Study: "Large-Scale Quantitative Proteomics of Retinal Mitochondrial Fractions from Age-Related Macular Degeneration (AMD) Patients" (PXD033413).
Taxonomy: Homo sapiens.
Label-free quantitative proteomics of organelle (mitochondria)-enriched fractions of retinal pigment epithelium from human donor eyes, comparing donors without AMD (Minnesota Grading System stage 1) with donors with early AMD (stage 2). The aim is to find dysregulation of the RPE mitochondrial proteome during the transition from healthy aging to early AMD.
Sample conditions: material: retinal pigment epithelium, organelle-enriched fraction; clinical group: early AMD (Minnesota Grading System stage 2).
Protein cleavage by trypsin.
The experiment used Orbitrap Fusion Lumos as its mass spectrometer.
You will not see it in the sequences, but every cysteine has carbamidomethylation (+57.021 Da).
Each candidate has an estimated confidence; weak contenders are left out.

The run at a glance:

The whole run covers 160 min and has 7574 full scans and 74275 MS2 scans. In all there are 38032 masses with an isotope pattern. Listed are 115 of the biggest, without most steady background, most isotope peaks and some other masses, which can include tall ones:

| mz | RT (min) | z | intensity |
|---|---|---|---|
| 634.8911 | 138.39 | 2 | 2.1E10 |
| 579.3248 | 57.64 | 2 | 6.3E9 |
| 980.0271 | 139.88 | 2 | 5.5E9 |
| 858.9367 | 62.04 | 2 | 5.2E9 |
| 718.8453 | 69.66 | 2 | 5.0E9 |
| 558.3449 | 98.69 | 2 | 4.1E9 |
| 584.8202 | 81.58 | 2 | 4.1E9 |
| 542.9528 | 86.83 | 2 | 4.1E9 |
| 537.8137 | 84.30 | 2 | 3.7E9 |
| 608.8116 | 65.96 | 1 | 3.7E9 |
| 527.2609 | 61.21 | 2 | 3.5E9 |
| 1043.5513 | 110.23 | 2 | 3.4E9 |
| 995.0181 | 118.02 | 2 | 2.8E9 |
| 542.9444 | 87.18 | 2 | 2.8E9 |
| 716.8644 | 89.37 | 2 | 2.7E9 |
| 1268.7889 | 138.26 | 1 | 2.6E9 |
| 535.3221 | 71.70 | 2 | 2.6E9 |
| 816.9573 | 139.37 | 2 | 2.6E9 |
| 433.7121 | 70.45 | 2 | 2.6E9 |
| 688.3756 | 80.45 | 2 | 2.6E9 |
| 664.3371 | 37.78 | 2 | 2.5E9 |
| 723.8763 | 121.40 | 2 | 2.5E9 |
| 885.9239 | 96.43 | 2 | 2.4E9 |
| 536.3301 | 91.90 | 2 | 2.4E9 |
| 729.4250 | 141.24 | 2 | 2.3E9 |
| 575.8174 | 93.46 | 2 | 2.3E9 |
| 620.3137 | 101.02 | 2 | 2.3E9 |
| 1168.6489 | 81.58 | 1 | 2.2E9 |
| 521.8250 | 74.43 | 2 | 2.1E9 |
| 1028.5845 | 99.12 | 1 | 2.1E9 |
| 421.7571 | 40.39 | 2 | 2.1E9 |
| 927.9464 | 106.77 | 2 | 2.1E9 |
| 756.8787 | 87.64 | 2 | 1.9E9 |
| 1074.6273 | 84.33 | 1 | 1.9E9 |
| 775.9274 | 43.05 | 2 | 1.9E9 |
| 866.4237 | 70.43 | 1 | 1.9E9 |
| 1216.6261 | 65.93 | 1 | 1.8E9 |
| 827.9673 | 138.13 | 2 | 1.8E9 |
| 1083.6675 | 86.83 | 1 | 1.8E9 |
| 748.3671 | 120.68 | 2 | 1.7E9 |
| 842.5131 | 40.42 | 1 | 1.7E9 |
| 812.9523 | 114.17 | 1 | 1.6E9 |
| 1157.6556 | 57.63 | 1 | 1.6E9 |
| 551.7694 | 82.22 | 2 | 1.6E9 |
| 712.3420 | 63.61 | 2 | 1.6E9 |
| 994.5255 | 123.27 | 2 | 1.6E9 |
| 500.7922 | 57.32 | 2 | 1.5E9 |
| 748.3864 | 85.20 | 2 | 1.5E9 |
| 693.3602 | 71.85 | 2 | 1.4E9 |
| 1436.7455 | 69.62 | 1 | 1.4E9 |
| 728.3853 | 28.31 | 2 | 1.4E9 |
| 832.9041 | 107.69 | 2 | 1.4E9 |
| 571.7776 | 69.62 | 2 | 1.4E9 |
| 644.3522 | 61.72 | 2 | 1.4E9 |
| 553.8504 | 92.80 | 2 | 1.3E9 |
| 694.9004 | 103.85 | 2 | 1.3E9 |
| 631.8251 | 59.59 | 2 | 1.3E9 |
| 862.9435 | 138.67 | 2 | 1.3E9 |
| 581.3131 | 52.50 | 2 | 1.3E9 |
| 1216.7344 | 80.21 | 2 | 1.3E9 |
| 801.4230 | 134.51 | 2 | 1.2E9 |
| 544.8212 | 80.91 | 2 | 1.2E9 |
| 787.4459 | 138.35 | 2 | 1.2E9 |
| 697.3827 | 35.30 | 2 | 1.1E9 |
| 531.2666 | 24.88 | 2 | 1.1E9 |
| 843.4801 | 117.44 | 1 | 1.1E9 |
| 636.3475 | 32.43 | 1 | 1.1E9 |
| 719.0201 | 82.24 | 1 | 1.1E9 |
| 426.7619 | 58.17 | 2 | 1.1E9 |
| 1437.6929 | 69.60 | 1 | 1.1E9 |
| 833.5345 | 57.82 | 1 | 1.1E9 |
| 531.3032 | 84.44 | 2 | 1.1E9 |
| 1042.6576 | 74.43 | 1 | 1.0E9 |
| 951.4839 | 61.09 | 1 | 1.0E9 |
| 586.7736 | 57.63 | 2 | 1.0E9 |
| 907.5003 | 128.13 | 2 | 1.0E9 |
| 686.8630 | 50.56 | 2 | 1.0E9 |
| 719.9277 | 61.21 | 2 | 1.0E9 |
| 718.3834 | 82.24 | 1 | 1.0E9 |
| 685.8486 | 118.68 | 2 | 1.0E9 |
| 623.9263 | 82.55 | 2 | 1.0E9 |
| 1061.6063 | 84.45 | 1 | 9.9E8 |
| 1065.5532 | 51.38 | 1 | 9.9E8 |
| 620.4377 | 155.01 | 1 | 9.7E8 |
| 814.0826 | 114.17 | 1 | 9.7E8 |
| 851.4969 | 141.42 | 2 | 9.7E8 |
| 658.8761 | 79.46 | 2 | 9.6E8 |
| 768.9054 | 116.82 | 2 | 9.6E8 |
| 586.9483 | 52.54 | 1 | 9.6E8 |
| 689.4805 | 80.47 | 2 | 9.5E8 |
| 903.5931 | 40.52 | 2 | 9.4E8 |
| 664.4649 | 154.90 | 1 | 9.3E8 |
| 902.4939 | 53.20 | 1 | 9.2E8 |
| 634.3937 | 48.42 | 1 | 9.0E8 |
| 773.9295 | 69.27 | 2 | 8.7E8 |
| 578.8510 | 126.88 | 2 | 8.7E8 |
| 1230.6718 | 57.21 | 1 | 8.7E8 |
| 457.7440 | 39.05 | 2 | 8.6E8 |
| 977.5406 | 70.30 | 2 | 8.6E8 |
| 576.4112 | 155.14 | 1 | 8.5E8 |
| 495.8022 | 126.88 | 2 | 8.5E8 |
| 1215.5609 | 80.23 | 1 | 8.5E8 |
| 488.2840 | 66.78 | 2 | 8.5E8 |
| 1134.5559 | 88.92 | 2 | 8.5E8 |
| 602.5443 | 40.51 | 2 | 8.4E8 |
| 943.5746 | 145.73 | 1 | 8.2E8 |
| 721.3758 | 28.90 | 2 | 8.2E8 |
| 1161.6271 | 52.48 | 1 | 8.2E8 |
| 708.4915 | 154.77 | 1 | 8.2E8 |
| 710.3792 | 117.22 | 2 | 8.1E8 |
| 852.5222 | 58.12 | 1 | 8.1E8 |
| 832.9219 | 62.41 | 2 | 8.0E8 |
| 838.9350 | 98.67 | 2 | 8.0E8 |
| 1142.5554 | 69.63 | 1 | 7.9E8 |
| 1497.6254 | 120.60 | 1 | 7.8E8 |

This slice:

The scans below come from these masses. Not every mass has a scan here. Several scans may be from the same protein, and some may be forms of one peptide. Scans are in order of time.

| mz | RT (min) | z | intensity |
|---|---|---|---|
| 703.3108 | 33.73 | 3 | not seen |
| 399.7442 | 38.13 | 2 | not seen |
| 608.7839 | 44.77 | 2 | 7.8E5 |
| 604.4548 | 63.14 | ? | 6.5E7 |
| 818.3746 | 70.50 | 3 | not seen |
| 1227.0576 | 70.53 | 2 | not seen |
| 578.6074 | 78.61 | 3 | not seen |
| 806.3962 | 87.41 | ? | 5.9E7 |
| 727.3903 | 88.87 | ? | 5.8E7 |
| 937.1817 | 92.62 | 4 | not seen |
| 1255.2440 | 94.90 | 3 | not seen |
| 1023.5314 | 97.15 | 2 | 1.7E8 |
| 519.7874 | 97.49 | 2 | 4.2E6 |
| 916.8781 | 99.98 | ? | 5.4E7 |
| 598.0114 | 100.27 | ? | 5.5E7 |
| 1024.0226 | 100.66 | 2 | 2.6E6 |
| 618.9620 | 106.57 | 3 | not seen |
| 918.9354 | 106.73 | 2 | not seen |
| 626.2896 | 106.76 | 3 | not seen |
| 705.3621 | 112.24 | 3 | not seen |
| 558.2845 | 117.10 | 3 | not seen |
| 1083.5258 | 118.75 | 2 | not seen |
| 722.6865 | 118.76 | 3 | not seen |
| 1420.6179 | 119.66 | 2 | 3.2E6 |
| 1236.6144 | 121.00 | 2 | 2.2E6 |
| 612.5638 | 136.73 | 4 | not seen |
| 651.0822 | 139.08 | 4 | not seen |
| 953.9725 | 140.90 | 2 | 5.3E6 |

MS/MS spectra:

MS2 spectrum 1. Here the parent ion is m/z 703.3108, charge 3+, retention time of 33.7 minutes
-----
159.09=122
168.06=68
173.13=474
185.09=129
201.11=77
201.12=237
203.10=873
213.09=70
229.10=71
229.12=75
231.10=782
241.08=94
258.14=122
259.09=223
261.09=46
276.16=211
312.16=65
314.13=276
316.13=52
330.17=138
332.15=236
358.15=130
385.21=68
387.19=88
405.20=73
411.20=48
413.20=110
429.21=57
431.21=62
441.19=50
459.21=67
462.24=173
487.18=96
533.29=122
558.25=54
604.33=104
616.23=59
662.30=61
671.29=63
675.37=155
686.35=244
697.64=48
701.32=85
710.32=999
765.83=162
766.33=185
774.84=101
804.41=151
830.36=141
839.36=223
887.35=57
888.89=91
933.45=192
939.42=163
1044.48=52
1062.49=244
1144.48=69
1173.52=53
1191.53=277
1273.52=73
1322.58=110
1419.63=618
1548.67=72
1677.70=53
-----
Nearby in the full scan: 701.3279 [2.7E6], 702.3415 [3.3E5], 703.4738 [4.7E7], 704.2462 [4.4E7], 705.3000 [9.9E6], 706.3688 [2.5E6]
Proposed sequence: TETVEEPMEEEEAAKEEK
Match confidence: near certain, 99%
Close rivals: none found
Peak assignments:
173.13 int. TV-CO
201.11 int. PM-CO
201.12 int. TV
203.10 y3++
213.09 b2-H2O
229.10 int. PM
229.12 int. VE
231.10 b2
241.08 int. EE-H2O
258.14 y2-H2O
259.09 int. EE
261.09 int. ME
276.16 y2
312.16 int. ETV-H2O
314.13 b3-H2O
330.17 int. ETV
332.15 b3
358.15 int. EPM
387.19 y3-H2O
405.20 y3
413.20 b4-H2O
431.21 b4
459.21 int. ETVE
487.18 int. EEPM
533.29 y4
604.33 y5
616.23 int. PMEEE
671.29 b6-H2O
675.37 y6
697.64 parent-NH3+++
701.32 y12-H2O++
710.32 y12++
765.83 y13-H2O++
766.33 y13-H2O++ isotope
774.84 y13++
804.41 y7
830.36 y14-H2O++
839.36 y14++
888.89 y15++
933.45 y8
939.42 y16++
1044.48 y9-H2O
1062.49 y9
1173.52 y10-H2O
1191.53 y10
1322.58 y11
1419.63 y12
1548.67 y13

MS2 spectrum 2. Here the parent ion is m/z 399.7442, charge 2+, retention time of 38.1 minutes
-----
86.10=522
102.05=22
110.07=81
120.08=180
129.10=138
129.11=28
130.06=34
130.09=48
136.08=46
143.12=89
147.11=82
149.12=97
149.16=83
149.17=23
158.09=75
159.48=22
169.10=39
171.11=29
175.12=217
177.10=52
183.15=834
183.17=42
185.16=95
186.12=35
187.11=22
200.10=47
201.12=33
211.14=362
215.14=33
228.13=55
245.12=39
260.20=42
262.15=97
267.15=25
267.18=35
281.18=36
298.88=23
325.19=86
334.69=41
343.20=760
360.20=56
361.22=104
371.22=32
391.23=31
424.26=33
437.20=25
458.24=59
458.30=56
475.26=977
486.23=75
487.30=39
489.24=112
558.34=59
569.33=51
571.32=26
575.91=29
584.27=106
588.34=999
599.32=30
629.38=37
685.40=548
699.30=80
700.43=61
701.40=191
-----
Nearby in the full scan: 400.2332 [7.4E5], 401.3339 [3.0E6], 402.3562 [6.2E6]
Proposed sequence: LPLNVSR
Match confidence: near certain, 99%
Close rivals: none found
Peak assignments:
86.10 L/I immonium
129.11 R immonium
158.09 y1-NH3
169.10 int. VS-H2O
175.12 y1
183.15 a2
187.11 int. VS
211.14 b2
228.13 int. LN
245.12 y2-NH3
262.15 y2
325.19 int. PLN
334.69 y6-NH3++
343.20 y6++
361.22 y3
391.23 parent-NH3++
424.26 int. PLNV
458.24 y4-NH3
475.26 y4
571.32 y5-NH3
588.34 y5
685.40 y6

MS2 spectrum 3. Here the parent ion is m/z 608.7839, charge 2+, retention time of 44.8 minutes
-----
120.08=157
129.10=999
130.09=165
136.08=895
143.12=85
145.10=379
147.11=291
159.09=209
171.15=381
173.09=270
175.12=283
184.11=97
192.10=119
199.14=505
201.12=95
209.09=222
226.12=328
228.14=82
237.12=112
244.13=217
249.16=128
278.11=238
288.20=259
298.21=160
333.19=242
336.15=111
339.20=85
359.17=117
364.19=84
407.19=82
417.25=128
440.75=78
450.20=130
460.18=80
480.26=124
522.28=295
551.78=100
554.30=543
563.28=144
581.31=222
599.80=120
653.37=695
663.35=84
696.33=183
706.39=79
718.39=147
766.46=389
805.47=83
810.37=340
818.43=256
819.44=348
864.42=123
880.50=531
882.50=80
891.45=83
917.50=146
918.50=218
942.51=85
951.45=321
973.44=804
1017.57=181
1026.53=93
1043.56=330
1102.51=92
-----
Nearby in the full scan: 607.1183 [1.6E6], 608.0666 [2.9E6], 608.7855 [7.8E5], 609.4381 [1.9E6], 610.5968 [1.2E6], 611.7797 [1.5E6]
Proposed sequence: DKYNDTFWK
Match confidence: near certain, 99%
Close rivals: none found
Peak assignments:
120.08 F immonium
129.10 y1-H2O
130.09 y1-NH3
136.08 Y immonium
147.11 y1
159.09 W immonium
226.12 b2-H2O
244.13 b2
333.19 y2
407.19 b3
480.26 y3
581.31 y4
696.33 y5
810.37 y6
973.44 y7

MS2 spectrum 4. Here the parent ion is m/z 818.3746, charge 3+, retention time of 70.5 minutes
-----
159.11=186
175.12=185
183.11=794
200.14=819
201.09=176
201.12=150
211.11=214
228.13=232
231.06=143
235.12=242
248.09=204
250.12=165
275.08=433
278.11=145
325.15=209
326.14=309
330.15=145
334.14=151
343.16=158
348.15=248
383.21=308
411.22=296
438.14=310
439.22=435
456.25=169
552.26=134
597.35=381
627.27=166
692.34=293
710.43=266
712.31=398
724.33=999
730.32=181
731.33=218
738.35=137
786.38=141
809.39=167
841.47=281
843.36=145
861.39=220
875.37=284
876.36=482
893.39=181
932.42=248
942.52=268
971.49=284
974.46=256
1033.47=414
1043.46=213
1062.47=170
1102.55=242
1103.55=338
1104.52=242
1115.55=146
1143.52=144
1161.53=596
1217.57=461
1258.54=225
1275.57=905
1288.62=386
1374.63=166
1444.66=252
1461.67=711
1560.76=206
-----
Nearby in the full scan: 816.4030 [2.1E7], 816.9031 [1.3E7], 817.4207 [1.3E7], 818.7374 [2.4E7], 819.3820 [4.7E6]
Proposed sequence: QVDLCNYVSVNGATAHPHIEND
Match confidence: near certain, 99%
Close rivals: none found
Peak assignments:
200.14 a2
211.11 b2-NH3
228.13 b2
231.06 y2-NH3
235.12 int. HP
248.09 y2
250.12 int. NY-CO
275.08 int. CN
278.11 int. NY
325.15 b3-H2O
326.14 b3-NH3
343.16 b3
438.14 int. CNY
439.22 b4-NH3
456.25 b4
627.27 y5
712.31 b6-H2O
724.33 y6
730.32 b6
731.33 y14++
861.39 y7
875.37 b7-H2O
876.36 b7-NH3
893.39 b7
932.42 y8
1033.47 y9
1062.47 b9-NH3
1104.52 y10
1143.52 y11-H2O
1161.53 y11
1258.54 y12-NH3
1275.57 y12
1374.63 y13
1444.66 y14-NH3
1461.67 y14
1560.76 y15

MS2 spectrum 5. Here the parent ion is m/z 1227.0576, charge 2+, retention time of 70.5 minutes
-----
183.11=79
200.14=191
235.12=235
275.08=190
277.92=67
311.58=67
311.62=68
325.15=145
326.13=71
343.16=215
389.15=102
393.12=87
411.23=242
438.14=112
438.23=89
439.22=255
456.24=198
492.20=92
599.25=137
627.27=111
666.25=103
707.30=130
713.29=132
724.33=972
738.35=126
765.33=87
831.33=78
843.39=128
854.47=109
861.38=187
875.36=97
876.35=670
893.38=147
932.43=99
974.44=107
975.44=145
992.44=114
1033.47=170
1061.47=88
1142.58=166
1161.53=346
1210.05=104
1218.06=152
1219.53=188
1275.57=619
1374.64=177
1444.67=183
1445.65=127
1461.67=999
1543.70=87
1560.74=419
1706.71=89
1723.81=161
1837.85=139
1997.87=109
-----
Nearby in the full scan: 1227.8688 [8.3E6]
The same neutral mass as scan 4, in a different charge state and at about the same time. Recurring here: that scan's y7, y8, y9, y11, y12, y13, y14 and y15.
Proposed sequence: QVDLCNYVSVNGATAHPHIEND
Match confidence: near certain, 99%
Close rivals: none found
Peak assignments:
200.14 a2
235.12 int. HP
275.08 int. CN
325.15 b3-H2O
326.13 b3-NH3
343.16 b3
438.14 int. CNY
438.23 b4-H2O
439.22 b4-NH3
456.24 b4
599.25 b5-NH3
627.27 y5
707.30 y6-NH3
713.29 b6-NH3
724.33 y6
861.38 y7
876.35 b7-NH3
893.38 b7
932.43 y8
974.44 b8-H2O
992.44 b8
1033.47 y9
1061.47 b9-H2O
1161.53 y11
1218.06 parent-H2O++
1275.57 y12
1374.64 y13
1461.67 y14
1543.70 y15-NH3
1560.74 y15
1723.81 y16
1837.85 y17
1997.87 y18

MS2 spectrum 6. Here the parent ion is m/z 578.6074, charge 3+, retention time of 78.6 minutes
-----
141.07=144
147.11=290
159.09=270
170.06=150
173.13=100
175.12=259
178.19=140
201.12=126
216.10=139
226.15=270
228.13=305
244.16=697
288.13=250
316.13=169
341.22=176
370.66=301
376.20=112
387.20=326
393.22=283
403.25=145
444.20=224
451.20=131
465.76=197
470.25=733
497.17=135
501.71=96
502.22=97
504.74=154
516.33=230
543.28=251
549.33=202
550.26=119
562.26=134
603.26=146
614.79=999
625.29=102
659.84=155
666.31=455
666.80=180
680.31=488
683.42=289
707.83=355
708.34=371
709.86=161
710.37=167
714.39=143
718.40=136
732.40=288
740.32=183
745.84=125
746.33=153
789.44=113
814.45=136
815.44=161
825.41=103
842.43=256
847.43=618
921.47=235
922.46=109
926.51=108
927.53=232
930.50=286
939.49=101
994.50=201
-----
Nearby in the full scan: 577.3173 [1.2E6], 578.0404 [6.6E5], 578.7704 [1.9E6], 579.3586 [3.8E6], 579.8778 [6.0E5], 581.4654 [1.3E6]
Proposed sequence: RVFITDDFHD[Dehydrated]MMPK
Match confidence: very likely, 90%
Close rivals: none found
Peak assignments:
147.11 y1
226.15 y2-H2O
244.16 y2
370.66 y6++
403.25 b3
444.20 y7++
501.71 y8++
516.33 b4
603.26 y5
614.79 b10++
680.31 b11++
714.39 b6-H2O
732.40 b6
740.32 y6
745.84 b12++
847.43 b7
994.50 b8

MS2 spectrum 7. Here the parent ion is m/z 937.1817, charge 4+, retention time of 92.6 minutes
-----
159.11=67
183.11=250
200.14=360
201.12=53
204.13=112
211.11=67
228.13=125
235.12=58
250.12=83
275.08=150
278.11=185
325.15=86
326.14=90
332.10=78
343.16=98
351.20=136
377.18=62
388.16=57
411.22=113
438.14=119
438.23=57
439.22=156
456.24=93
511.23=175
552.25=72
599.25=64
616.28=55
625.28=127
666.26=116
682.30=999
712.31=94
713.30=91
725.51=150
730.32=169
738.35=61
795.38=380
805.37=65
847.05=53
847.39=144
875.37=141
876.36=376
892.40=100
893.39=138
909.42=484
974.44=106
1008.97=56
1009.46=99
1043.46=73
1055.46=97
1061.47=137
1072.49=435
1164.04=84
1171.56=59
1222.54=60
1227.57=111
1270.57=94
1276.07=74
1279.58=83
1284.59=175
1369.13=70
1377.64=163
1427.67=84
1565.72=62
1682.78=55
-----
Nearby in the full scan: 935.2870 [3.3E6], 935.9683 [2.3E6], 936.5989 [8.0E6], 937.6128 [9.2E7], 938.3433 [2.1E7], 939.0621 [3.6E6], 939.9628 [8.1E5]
Against scan 4, this peptide measures about 1292.60 Da heavier. Recurring here: scan 4's b2, b3, b4, b6 and b7. Shifted by that mass, divided by the ion's charge: that scan's y14++ to 1377.64 (y26++ here).
Proposed sequence: QVDLCNYVSVNGATAHPHIEND[Dehydrated]GTVYNIGNCFGK
Match confidence: toss-up, 55%
Close rivals: QVDLCNYVSVNGATAHPHIENDGT[Dehydrated]VYNIGNCFGK (long shot, 20%); QVDLCNYVSVNGATAHPHIE[Dehydrated]NDGTVYNIGNCFGK (long shot, 10%)
The fragments leave the site open.
Peak assignments under the best match:
183.11 int. TV-H2O
200.14 a2
201.12 int. TV
204.13 y2
211.11 b2-NH3
228.13 b2
235.12 int. HP
250.12 int. NY-CO
275.08 int. CN
278.11 int. NY
325.15 b3-H2O
326.14 b3-NH3
332.10 int. GNC
343.16 b3
351.20 y3
377.18 int. NYV
388.16 int. LCN
438.14 int. CNY
438.23 b4-H2O
439.22 b4-NH3
456.24 b4
511.23 y4
599.25 b5-NH3
616.28 b5
625.28 y5
682.30 y6
712.31 b6-H2O
713.30 b6-NH3
730.32 b6
795.38 y7
875.37 b7-H2O
876.36 b7-NH3
892.40 y8-NH3
893.39 b7
909.42 y8
974.44 b8-H2O
1008.97 y18++
1009.46 y18++ isotope
1055.46 y9-NH3
1061.47 b9-H2O
1072.49 y9
1171.56 y10
1227.57 y23++
1276.07 y24-NH3++
1279.58 b24-NH3++
1284.59 y24++
1369.13 y26-NH3++
1377.64 y26++
1565.72 y29++

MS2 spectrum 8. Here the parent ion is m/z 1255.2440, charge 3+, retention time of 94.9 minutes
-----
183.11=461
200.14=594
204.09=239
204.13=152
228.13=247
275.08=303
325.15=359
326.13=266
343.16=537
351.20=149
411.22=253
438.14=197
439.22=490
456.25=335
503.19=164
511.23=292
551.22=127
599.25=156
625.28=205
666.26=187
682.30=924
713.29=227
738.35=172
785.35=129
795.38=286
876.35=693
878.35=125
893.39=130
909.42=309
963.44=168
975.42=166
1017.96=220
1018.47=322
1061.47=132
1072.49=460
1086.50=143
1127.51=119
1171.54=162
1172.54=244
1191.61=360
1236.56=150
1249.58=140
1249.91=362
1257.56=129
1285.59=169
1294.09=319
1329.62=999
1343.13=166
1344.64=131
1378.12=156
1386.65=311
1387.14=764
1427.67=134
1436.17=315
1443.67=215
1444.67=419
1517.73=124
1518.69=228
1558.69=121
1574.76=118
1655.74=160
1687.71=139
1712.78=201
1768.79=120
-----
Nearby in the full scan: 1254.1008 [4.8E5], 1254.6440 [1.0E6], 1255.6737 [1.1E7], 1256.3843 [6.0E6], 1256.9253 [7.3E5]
Compared with scan 4, the neutral mass is about 1310.61 Da heavier. The peaks in common include that scan's b2, b3, b4 and b7. Shifted by that mass, divided by the ion's charge: that scan's y2 to 1558.69 (y14 here), y14++ to 1386.65 (y26++ here).
Proposed sequence: QVDLCNYVSVNGATAHPHIENDGTVYNIGNCFGK
Match confidence: near certain, 99%
Close rivals: none found
Peak assignments:
200.14 a2
204.13 y2
228.13 b2
275.08 int. CN
325.15 b3-H2O
326.13 b3-NH3
343.16 b3
351.20 y3
438.14 int. CNY
439.22 b4-NH3
456.25 b4
503.19 int. DLCN
511.23 y4
551.22 int. LCNY
599.25 b5-NH3
625.28 y5
682.30 y6
713.29 b6-NH3
795.38 y7
876.35 b7-NH3
893.39 b7
909.42 y8
975.42 b8-NH3
1017.96 y18++
1018.47 y18++ isotope
1061.47 b9-H2O
1072.49 y9
1086.50 y19++
1171.54 y10
1172.54 y21++
1236.56 y23++
1249.58 parent-NH3+++
1249.91 parent-NH3+++ isotope
1329.62 y12
1343.13 y25++
1378.12 y26-NH3++
1386.65 y26++
1387.14 y26++ isotope
1427.67 y27-NH3++
1436.17 y27++
1444.67 y13
1517.73 y28++
1558.69 y14
1574.76 y29++
1687.71 y15
1712.78 b16-NH3
1768.79 y32++

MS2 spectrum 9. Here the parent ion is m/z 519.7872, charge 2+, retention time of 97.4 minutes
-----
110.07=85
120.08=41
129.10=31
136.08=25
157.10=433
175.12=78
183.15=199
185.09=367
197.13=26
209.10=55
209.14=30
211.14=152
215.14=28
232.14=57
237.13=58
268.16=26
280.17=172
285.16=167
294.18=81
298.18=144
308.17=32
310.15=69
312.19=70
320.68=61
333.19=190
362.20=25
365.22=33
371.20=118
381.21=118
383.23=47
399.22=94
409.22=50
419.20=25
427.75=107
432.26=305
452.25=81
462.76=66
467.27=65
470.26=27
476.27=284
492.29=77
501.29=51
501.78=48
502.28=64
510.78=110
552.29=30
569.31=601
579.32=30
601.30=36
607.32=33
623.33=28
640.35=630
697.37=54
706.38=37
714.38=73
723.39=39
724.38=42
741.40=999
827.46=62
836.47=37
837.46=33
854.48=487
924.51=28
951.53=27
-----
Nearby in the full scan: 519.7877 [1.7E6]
Proposed sequence: SPLTAHVTGR
Match confidence: near certain, 99%
Close rivals: none found
Peak assignments:
110.07 H immonium
157.10 a2
175.12 y1
183.15 int. PL-CO
185.09 b2
197.13 int. LT-H2O
209.10 int. AH
209.14 int. HV-CO
211.14 int. PL
215.14 int. LT
232.14 y2
237.13 int. HV
280.17 b3-H2O
285.16 y5++
294.18 int. PLT-H2O
298.18 b3
308.17 int. AHV
310.15 int. TAH
312.19 int. PLT
320.68 y6++
333.19 y3
362.20 y7-H2O++
371.20 y7++
381.21 b4-H2O
383.23 int. PLTA
399.22 b4
409.22 int. TAHV
427.75 y8++
432.26 y4
452.25 b5-H2O
467.27 y9-H2O++
470.26 b5
476.27 y9++
510.78 parent-H2O++
552.29 y5-NH3
569.31 y5
579.32 a6
607.32 b6
623.33 y6-NH3
640.35 y6
706.38 b7
723.39 y7-H2O
724.38 y7-NH3
741.40 y7
836.47 y8-H2O
837.46 y8-NH3
854.48 y8
951.53 y9

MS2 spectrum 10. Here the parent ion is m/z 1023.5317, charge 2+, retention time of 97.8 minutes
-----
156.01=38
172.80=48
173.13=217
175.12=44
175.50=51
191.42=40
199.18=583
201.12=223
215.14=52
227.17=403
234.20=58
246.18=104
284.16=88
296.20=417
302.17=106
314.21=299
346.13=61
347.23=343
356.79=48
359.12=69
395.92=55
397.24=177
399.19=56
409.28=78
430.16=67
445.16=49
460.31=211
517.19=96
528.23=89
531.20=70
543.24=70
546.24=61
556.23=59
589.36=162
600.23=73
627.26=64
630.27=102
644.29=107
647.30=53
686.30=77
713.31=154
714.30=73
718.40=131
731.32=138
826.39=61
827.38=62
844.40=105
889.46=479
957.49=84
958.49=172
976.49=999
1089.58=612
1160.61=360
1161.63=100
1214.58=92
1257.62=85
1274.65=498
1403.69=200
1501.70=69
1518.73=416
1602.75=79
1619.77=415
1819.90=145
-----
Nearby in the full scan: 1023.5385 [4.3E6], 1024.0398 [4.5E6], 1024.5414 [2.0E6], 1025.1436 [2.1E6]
Proposed sequence: LISLTDENALSGNEELTVK
Match confidence: near certain, 99%
Close rivals: none found
Peak assignments:
173.13 int. IS-CO
199.18 a2
201.12 int. IS
215.14 int. LT
227.17 b2
246.18 y2
284.16 int. SLT-H2O
296.20 b3-H2O
302.17 int. SLT
314.21 b3
346.13 int. TDE
347.23 y3
359.12 int. DEN
409.28 b4-H2O
430.16 int. DENA
460.31 y4
589.36 y5
718.40 y6
889.46 y8
957.49 b9
958.49 y9-H2O
976.49 y9
1089.58 y10
1160.61 y11
1257.62 y12-NH3
1274.65 y12
1403.69 y13
1501.70 y14-NH3
1518.73 y14
1602.75 y15-NH3
1619.77 y15
1819.90 y17

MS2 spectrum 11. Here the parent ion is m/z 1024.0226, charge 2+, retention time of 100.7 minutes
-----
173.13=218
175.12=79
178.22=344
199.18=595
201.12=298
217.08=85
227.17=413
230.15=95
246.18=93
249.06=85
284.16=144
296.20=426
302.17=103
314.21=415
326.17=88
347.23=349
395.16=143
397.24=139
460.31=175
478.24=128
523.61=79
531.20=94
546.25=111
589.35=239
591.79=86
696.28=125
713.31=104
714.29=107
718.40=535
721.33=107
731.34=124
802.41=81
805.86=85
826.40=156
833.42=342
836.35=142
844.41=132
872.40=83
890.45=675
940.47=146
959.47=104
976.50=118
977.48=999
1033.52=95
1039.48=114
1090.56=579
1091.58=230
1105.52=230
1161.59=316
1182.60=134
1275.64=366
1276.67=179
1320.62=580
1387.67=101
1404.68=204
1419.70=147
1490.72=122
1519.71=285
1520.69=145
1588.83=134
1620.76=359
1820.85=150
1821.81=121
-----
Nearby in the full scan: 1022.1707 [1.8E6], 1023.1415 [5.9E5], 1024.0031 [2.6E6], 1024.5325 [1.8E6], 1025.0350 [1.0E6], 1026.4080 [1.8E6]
Relative to scan 10, this peptide measures about 0.98 Da heavier. The peaks in common include that scan's b2, b3, y2, y3, y4, y5 and y6. Moved by the same mass: scan 10's y8 to 890.45, y9 to 977.48, y10 to 1090.56, y11 to 1161.59, y12 to 1275.64.
Proposed sequence: LISLTDENALSGN[Deamidated]EELTVK
Match confidence: near certain, 99%
Close rivals: none found
Peak assignments:
173.13 int. IS-CO
199.18 a2
201.12 int. IS
217.08 int. TD
227.17 b2
246.18 y2
284.16 int. SLT-H2O
296.20 b3-H2O
302.17 int. SLT
314.21 b3
347.23 y3
460.31 y4
589.35 y5
718.40 y6
833.42 y7
890.45 y8
940.47 b9-NH3
959.47 y9-H2O
977.48 y9
1090.56 y10
1161.59 y11
1275.64 y12
1387.67 y13-NH3
1404.68 y13
1519.71 y14
1620.76 y15
1820.85 y17

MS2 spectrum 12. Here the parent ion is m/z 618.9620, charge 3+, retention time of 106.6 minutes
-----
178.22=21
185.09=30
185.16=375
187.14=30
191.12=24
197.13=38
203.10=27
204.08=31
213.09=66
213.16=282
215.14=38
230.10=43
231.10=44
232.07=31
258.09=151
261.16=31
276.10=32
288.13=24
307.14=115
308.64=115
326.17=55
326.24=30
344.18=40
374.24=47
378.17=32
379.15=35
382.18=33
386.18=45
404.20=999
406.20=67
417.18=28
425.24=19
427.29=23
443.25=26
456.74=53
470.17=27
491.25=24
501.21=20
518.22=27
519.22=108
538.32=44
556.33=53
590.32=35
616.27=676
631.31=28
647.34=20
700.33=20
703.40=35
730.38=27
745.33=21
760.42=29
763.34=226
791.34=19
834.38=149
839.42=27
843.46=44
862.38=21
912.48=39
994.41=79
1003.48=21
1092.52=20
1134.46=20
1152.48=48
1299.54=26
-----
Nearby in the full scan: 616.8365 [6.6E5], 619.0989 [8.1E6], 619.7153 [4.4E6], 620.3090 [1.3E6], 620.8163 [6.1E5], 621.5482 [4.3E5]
Proposed sequence: IVITEFGTCAFPDPCK
Match confidence: near certain, 99%
Close rivals: none found
Peak assignments:
185.09 int. PD-CO
185.16 a2
187.14 int. IT-CO
197.13 int. IT-H2O
203.10 int. TE-CO
204.08 int. CA-CO
213.09 int. PD
213.16 b2
215.14 int. IT
230.10 int. PC-CO
231.10 int. TE
232.07 int. CA
258.09 int. PC
307.14 y2
308.64 y5++
326.17 int. ITE-H2O
326.24 b3
344.18 int. ITE
378.17 int. TEF
379.15 int. CAF
382.18 y6++
386.18 y3-H2O
404.20 y3
427.29 b4
443.25 int. VITE
470.17 int. PDPC
491.25 int. ITEF
501.21 y4-H2O
519.22 y4
538.32 b5-H2O
556.33 b5
616.27 y5
703.40 b6
745.33 y6-H2O
760.42 b7
763.34 y6
834.38 y7
843.46 b8-H2O
862.38 y15-H2O++
994.41 y8
1003.48 b9-H2O
1134.46 y10-H2O
1152.48 y10
1299.54 y11

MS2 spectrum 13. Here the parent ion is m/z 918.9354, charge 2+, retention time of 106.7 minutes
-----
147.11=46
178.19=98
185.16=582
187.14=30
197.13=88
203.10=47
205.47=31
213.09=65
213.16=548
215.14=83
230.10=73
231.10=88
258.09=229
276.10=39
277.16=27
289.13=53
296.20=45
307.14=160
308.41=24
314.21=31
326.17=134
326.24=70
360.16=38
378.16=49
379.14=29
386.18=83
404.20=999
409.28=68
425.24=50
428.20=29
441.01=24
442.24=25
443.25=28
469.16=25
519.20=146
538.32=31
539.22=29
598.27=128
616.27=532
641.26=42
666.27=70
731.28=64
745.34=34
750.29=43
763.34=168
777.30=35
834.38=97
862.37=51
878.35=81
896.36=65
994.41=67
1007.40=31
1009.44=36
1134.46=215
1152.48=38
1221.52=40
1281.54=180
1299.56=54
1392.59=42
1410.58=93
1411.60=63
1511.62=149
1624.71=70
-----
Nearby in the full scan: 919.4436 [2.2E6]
Relative to scan 12, this peptide measures about 18.01 Da lighter. Recurring here: scan 12's b2, b3, y2, y3, y5, y6, y7 and y8. Moved by the same mass: scan 12's y10 to 1134.46, y11 to 1281.54.
Proposed sequence: IVITEFGT[Dehydrated]CAFPDPCK
Match confidence: very likely, 90%
Close rivals: none found
Peak assignments:
147.11 y1
185.16 a2
187.14 int. IT-CO
197.13 int. IT-H2O
203.10 int. TE-CO
213.09 int. PD
213.16 b2
215.14 int. IT
230.10 int. PC-CO
231.10 int. TE
258.09 int. PC
289.13 y2-H2O
296.20 int. VIT-H2O
307.14 y2
314.21 int. VIT
326.24 b3
360.16 int. FPD
378.16 int. TEF
379.14 int. CAF
386.18 y3-H2O
404.20 y3
409.28 b4-H2O
538.32 b5-H2O
598.27 y5-H2O
616.27 y5
641.26 y11++
763.34 y6
834.38 y7
994.41 y8
1134.46 y10
1281.54 y11
1410.58 y12
1511.62 y13
1624.71 y14

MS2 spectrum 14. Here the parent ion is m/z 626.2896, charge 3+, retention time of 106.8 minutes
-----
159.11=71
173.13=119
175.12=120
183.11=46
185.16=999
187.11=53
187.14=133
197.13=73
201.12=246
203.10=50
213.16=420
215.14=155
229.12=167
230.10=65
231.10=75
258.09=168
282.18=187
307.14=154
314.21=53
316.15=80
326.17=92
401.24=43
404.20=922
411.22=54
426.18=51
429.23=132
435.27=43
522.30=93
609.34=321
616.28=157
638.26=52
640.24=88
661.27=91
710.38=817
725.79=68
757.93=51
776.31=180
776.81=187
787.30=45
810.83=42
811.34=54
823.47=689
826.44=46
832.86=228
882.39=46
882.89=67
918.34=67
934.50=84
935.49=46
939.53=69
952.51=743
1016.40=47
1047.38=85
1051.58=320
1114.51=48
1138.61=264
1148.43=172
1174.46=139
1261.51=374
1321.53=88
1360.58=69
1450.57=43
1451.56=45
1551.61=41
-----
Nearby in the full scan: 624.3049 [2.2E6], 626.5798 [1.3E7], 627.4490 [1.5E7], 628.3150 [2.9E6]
Compared with scan 12, the neutral mass is about 21.98 Da heavier. The peaks in common include scan 12's b2, y2 and y3. Moved by the same mass: that scan's y5 to 638.26, y8 to 1016.40, y10 to 1174.46, y11 to 1321.53.
Proposed sequence: IVITEFGTCAFPDPCK, carrying a sodium ion in place of a proton (+21.982 Da) at an undetermined site
Match confidence: very likely, 90%
Close rivals: none found
Peak assignments:
185.16 a2
213.16 b2
307.14 y2
314.21 int. VIT
404.20 y3
638.26 y5
661.27 y11++
725.79 y12++
776.31 y13++
776.81 y13++ isotope
832.86 y14++
882.39 y15++
882.89 y15++ isotope
1016.40 y8
1174.46 y10
1321.53 y11
1450.57 y12
1451.56 y12 isotope
1551.61 y13

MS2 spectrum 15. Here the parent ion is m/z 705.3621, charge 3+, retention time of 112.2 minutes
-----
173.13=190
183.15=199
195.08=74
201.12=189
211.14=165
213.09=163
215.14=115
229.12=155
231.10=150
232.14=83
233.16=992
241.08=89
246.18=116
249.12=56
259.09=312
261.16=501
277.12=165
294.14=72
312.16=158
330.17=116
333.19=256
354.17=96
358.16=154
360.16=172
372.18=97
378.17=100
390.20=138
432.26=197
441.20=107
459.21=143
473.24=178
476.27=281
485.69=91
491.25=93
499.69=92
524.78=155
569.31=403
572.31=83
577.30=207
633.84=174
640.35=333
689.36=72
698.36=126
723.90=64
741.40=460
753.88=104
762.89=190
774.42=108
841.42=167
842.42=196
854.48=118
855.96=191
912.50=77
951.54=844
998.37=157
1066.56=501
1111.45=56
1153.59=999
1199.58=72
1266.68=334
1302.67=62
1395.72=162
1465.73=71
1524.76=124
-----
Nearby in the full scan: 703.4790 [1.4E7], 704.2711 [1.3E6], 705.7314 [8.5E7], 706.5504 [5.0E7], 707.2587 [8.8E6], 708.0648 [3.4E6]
Relative to scan 9, this peptide measures about 1075.50 Da heavier. Recurring here: scan 9's y3, y4, y5, y6, y7, y8, y9 and y9++.
Proposed sequence: LFETVEELSS[Formyl]PLTAHVTGR
Match confidence: very likely, 85%
Close rivals: none found
Peak assignments:
173.13 int. TV-CO
183.15 int. PL-CO
195.08 int. S[Formyl]P-H2O
201.12 int. TV
211.14 int. PL
213.09 int. S[Formyl]P
215.14 int. LT
229.12 int. VE
231.10 int. ET
232.14 y2
233.16 a2
241.08 int. EE-H2O
249.12 int. FE-CO
259.09 int. EE
261.16 b2
277.12 int. FE
312.16 int. ETV-H2O
330.17 int. ETV
333.19 y3
354.17 int. EEL-H2O
358.16 int. VEE
360.16 int. FET-H2O
372.18 int. EEL
378.17 int. FET
390.20 b3
432.26 y4
473.24 b4-H2O
476.27 y9++
491.25 b4
524.78 y10-H2O++
569.31 y5
572.31 b5-H2O
577.30 y11++
633.84 y12++
640.35 y6
689.36 y13-H2O++
698.36 y13++
741.40 y7
753.88 y14-H2O++
762.89 y14++
854.48 y8
951.54 y9
1066.56 y10
1153.59 y11
1266.68 y12
1395.72 y13
1524.76 y14

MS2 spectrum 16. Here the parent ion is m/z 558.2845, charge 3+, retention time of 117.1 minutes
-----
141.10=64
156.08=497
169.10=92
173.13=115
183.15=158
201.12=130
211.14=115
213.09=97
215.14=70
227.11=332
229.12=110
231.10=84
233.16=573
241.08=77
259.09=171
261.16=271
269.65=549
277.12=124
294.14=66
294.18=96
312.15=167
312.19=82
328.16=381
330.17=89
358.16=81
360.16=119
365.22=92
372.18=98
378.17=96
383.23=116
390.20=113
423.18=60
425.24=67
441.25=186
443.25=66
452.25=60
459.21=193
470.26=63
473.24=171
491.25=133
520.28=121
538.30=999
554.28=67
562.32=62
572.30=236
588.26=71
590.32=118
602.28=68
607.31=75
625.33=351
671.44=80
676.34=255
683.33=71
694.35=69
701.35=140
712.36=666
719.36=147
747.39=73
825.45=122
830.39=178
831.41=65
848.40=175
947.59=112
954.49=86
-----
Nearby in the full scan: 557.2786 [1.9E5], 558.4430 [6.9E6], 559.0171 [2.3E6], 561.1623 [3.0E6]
Against scan 15, the neutral mass is about 441.23 Da lighter. The peaks in common include that scan's b2, b3 and b4. Moved by the same mass: that scan's y10 to 625.33 (y6 here), y11 to 712.36 (y7 here), y12 to 825.45 (y8 here), y13 to 954.49 (y9 here).
Proposed sequence: LFETVEELSSPLTAH
Match confidence: near certain, 99%
Close rivals: none found
Peak assignments:
156.08 y1
173.13 int. TV-CO
183.15 int. PL-CO
201.12 int. TV
211.14 int. PL
213.09 int. ET-H2O
215.14 int. LT
227.11 y2
229.12 int. VE
231.10 int. ET
233.16 a2
241.08 int. EE-H2O
259.09 int. EE
261.16 b2
269.65 y5++
277.12 int. FE
294.18 int. PLT-H2O
312.15 int. ETV-H2O
312.19 int. PLT
328.16 y3
330.17 int. ETV
358.16 int. VEE
360.16 int. FET-H2O
372.18 int. EEL
378.17 int. FET
383.23 int. PLTA
390.20 b3
441.25 y4
473.24 b4-H2O
491.25 b4
538.30 y5
562.32 a5
572.30 b5-H2O
590.32 b5
607.31 y6-H2O
625.33 y6
694.35 y7-H2O
701.35 b6-H2O
712.36 y7
719.36 b6
825.45 y8
830.39 b7-H2O
848.40 b7
954.49 y9

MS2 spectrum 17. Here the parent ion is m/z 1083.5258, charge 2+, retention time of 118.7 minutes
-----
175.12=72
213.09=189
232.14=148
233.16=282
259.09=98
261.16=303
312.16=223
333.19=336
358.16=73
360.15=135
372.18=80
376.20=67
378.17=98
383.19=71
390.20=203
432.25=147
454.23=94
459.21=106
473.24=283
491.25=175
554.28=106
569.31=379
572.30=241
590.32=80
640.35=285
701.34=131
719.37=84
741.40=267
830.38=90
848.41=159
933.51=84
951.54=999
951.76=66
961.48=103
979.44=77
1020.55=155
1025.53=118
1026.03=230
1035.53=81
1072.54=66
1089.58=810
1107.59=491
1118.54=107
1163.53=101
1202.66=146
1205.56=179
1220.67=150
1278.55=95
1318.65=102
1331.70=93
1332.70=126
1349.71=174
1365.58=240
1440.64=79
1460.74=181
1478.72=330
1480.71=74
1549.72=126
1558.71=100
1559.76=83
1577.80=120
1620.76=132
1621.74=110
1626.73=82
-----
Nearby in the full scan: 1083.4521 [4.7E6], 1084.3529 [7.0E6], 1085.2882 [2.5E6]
Compared with scan 15, this peptide measures about 51.97 Da heavier. Shared peaks include scan 15's b4, y2, y3, y4, y5, y6, y7 and y9. Shifted by that mass: that scan's y10 to 1118.54, y11 to 1205.56, y12 to 1318.65.
Proposed sequence: LFETVEELSS[Phospho]PLTAHVTGR
Match confidence: near certain, 99%
Close rivals: none found
Peak assignments:
175.12 y1
232.14 y2
233.16 a2
259.09 int. EE
261.16 b2
333.19 y3
358.16 int. VEE
360.15 int. FET-H2O
372.18 int. EEL
378.17 int. FET
390.20 b3
432.25 y4
473.24 b4-H2O
491.25 b4
569.31 y5
572.30 b5-H2O
590.32 b5
640.35 y6
701.34 b6-H2O
741.40 y7
830.38 b7-H2O
848.41 b7
951.54 y9
961.48 b8
1020.55 y10-H3PO4
1107.59 y11-H3PO4
1118.54 y10
1205.56 y11
1220.67 y12-H3PO4
1318.65 y12
1349.71 y13-H3PO4
1558.71 y14-H2O

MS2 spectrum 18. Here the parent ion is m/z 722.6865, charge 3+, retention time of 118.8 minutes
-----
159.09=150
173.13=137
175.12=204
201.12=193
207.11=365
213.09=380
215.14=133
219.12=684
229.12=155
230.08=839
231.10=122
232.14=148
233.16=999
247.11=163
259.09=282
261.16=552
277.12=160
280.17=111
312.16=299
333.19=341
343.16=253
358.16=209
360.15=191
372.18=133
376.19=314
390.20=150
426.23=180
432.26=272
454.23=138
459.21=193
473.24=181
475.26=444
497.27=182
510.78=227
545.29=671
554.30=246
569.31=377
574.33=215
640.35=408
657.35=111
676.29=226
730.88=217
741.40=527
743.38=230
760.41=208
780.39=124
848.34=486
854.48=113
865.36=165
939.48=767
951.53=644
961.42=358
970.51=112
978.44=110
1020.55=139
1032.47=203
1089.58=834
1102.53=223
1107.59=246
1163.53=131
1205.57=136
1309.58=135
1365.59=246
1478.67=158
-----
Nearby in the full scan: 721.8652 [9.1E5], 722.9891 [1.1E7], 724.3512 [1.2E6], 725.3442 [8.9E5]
Same neutral mass as scan 17, in a different charge state and at about the same time. Recurring here: that scan's y2, y3, y4, y5, y6, y7, y9 and y11.
Proposed sequence: LFETVEELSS[Phospho]PLTAHVTGR
Match confidence: near certain, 98%
Close rivals: none found
Peak assignments:
175.12 y1
232.14 y2
233.16 a2
261.16 b2
333.19 y3
358.16 int. VEE
390.20 b3
432.26 y4
473.24 b4-H2O
510.78 y10-H3PO4++
554.30 y11-H3PO4++
569.31 y5
640.35 y6
741.40 y7
854.48 y8
951.53 y9
1020.55 y10-H3PO4
1107.59 y11-H3PO4
1205.57 y11

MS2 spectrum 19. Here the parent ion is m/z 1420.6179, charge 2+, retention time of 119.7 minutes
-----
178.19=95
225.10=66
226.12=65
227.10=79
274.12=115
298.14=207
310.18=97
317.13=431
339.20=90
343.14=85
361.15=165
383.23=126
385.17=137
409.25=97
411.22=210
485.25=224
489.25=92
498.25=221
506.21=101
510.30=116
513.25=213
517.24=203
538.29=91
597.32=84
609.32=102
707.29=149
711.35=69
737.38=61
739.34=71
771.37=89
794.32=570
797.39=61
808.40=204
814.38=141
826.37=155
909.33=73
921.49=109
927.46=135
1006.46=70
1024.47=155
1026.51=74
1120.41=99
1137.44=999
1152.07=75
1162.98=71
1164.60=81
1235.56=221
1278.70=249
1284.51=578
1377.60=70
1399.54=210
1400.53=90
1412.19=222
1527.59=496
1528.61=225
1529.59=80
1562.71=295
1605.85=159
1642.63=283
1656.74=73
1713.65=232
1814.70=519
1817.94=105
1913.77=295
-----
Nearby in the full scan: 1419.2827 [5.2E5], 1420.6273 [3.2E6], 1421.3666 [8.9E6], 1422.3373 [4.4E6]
Proposed sequence: GVCISPEAIVTADGADFPMDSSNGNCR
Match confidence: near certain, 99%
Close rivals: none found
Peak assignments:
227.10 int. PE
274.12 int. CI
298.14 int. PEA
317.13 b3
343.14 int. CIS-H2O
361.15 int. CIS
385.17 int. SPEA
411.22 int. PEAI
489.25 a5
506.21 y4
517.24 b5
707.29 y6
794.32 y7
814.38 b8
909.33 y8
927.46 b9
1026.51 b10
1120.41 y10-NH3
1137.44 y10
1284.51 y11
1399.54 y12
1527.59 y14
1642.63 y15
1713.65 y16
1814.70 y17
1913.77 y18

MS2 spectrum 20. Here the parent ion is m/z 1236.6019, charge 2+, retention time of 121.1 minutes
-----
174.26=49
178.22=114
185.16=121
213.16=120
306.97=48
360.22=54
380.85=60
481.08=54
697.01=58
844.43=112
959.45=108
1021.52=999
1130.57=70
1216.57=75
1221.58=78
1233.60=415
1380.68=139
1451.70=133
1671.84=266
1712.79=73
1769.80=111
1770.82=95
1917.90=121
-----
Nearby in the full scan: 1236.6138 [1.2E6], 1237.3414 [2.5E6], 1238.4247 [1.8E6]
Against scan 12, the neutral mass is about 617.33 Da heavier. The peaks in common include that scan's b2. Shifted by that mass: that scan's y3 to 1021.52 (y8 here), y5 to 1233.60 (y10 here), y6 to 1380.68 (y11 here), y10 to 1769.80 (y15 here).
Proposed sequence: IVITEFGTCAFPDPCKNIFSR
Match confidence: very likely, 90%
Close rivals: none found
Peak assignments:
185.16 a2
213.16 b2
1021.52 y8
1216.57 y10-NH3
1221.58 b11-H2O
1233.60 y10
1380.68 y11
1451.70 b13
1712.79 y14
1769.80 y15

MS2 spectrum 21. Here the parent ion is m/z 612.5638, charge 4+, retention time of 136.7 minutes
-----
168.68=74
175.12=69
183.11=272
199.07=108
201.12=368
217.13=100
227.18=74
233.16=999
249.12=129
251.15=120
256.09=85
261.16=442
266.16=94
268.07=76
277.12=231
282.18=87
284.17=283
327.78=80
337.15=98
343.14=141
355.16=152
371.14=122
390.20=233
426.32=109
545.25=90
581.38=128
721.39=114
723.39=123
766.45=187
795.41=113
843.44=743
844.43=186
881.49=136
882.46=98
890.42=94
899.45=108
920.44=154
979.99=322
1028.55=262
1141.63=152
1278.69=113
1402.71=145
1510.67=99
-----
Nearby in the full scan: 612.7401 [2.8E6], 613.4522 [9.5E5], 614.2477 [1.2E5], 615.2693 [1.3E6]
Proposed sequence: LFEVGSEPFYHLFDGQALLHK
Match confidence: near certain, 99%
Close rivals: none found
Peak assignments:
227.18 int. LL
233.16 a2
249.12 int. FE-CO
251.15 int. HL
261.16 b2
266.16 y2-H2O
277.12 int. FE
284.17 y2
390.20 b3
545.25 int. PFYH
581.38 y5
721.39 y12++
766.45 y7
843.44 y14++
881.49 y8
899.45 y15-NH3++
979.99 y17++
1028.55 y9
1141.63 y10
1278.69 y11

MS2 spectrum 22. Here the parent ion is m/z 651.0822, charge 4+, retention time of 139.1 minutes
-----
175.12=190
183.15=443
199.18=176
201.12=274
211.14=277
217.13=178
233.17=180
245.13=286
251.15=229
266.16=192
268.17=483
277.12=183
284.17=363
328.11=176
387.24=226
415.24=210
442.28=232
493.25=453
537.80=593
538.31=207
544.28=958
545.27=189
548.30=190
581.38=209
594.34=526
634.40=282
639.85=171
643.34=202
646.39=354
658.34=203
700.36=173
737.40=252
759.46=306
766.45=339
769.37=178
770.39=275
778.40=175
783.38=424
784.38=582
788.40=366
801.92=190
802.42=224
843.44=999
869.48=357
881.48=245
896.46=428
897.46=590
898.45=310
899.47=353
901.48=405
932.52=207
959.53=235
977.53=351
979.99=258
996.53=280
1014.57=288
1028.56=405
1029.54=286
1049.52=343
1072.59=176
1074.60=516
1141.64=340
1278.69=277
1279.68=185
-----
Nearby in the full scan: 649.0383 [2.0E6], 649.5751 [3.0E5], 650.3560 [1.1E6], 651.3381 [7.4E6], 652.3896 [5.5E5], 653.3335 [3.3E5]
Compared with scan 21, this peptide measures about 154.07 Da heavier. Shared peaks include scan 21's y5, y7, y8, y9, y10, y11, y14++ and y17++. Shifted by that mass: scan 21's b2 to 415.24 (b4 here), b3 to 544.28 (b5 here).
Proposed sequence: PGLFEVGSEPFYHLFDGQALLHK
Match confidence: near certain, 99%
Close rivals: none found
Peak assignments:
266.16 y2-H2O
268.17 b3
284.17 y2
387.24 a4
415.24 b4
544.28 b5
581.38 y5
639.85 y11++
643.34 b6
658.34 int. PFYHL
700.36 b7
766.45 y7
843.44 y14++
881.48 y8
979.99 y17++
1028.56 y9
1029.54 y18++
1141.64 y10
1278.69 y11

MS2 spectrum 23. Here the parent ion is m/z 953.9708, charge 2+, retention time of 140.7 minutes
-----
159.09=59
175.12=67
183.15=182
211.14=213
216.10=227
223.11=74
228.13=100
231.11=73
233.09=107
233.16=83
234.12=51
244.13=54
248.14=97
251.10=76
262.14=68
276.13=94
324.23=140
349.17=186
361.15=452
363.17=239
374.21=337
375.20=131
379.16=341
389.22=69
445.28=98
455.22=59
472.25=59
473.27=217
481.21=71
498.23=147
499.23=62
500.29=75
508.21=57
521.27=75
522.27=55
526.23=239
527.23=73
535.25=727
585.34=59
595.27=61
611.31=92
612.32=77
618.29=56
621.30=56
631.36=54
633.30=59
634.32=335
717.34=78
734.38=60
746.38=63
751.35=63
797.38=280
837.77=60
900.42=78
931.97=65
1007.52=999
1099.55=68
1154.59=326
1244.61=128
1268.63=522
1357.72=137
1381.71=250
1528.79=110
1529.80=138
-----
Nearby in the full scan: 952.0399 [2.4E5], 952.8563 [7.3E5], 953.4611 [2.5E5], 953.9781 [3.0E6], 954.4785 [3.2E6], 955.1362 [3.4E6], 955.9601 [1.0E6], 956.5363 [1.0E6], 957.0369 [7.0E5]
Proposed sequence: YSQFINFPIYVWSS[Formyl]K
Match confidence: very likely, 85%
Close rivals: none found
Peak assignments:
159.09 W immonium
183.15 int. PI-CO
211.14 int. PI
216.10 int. SQ
223.11 a2
228.13 int. IN
233.09 b2-H2O
244.13 y2-H2O
248.14 int. QF-CO
251.10 b2
262.14 y2
276.13 int. QF
349.17 y3
361.15 b3-H2O
363.17 int. SQF
374.21 int. PIY
375.20 int. FIN
379.16 b3
389.22 int. QFI
473.27 int. PIYV
498.23 a4
521.27 int. FPIY
526.23 b4
535.25 y4
621.30 b5-H2O
634.32 y5
797.38 y6
900.42 b7
1007.52 y8
1154.59 y9
1268.63 y10
1381.71 y11
1528.79 y12
1529.80 y12 isotope

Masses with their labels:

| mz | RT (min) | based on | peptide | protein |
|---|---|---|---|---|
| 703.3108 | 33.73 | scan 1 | TETVEEPMEEEEAAKEEK | HSP90B1 |
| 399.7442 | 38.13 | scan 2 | LPLNVSR | HSP90B1 |
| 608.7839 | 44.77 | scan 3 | DKYNDTFWK | HSP90B1 |
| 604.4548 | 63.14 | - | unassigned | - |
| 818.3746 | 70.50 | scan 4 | QVDLCNYVSVNGATAHPHIEND | RPE65 |
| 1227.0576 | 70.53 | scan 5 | QVDLCNYVSVNGATAHPHIEND | RPE65 |
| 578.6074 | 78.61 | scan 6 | RVFITDDFHD[Dehydrated]MMPK | HSP90B1 |
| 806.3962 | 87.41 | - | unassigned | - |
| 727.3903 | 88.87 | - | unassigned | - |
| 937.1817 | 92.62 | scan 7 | QVDLCNYVSVNGATAHPHIEND[Dehydrated]GTVYNIGNCFGK (site uncertain) | RPE65 |
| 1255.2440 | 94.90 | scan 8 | QVDLCNYVSVNGATAHPHIENDGTVYNIGNCFGK | RPE65 |
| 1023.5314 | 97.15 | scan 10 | LISLTDENALSGNEELTVK | HSP90B1 |
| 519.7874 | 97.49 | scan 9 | SPLTAHVTGR | RPE65 |
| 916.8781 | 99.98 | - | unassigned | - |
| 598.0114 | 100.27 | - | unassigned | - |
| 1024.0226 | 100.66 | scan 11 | LISLTDENALSGN[Deamidated]EELTVK | HSP90B1 |
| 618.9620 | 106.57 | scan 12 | IVITEFGTCAFPDPCK | RPE65 |
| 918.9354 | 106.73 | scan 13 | IVITEFGT[Dehydrated]CAFPDPCK | RPE65 |
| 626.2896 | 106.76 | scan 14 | IVITEFGTCAFPDPCK plus a sodium ion in place of a proton (+21.982 Da), site not determined | RPE65 |
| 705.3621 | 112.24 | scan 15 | LFETVEELSS[Formyl]PLTAHVTGR | RPE65 |
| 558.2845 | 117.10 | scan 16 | LFETVEELSSPLTAH | RPE65 |
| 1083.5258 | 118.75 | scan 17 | LFETVEELSS[Phospho]PLTAHVTGR | RPE65 |
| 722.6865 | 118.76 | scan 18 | LFETVEELSS[Phospho]PLTAHVTGR | RPE65 |
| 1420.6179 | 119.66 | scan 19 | GVCISPEAIVTADGADFPMDSSNGNCR | FRZB |
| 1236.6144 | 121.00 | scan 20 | IVITEFGTCAFPDPCKNIFSR | RPE65 |
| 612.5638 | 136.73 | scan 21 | LFEVGSEPFYHLFDGQALLHK | RPE65 |
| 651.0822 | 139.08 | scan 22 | PGLFEVGSEPFYHLFDGQALLHK | RPE65 |
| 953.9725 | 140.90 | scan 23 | YSQFINFPIYVWSS[Formyl]K | HSP90B1 |

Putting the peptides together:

- Scans 1, 2, 3, 6, 10, 11 and 23: 6 peptides of Endoplasmin (HSP90B1, P14625). These scans cover residues 117-135, 271-303, 415-428, 442-448 and 478-486 of its 803 residues.
- Scans 4, 5, 7, 8, 9, 12, 13, 14, 15, 16, 17, 18, 20, 21 and 22: 9 peptides of Retinoid isomerohydrolase (RPE65, Q16518). These scans cover residues 15-33, 47-69, 98-118 and 165-198 of its 533 residues.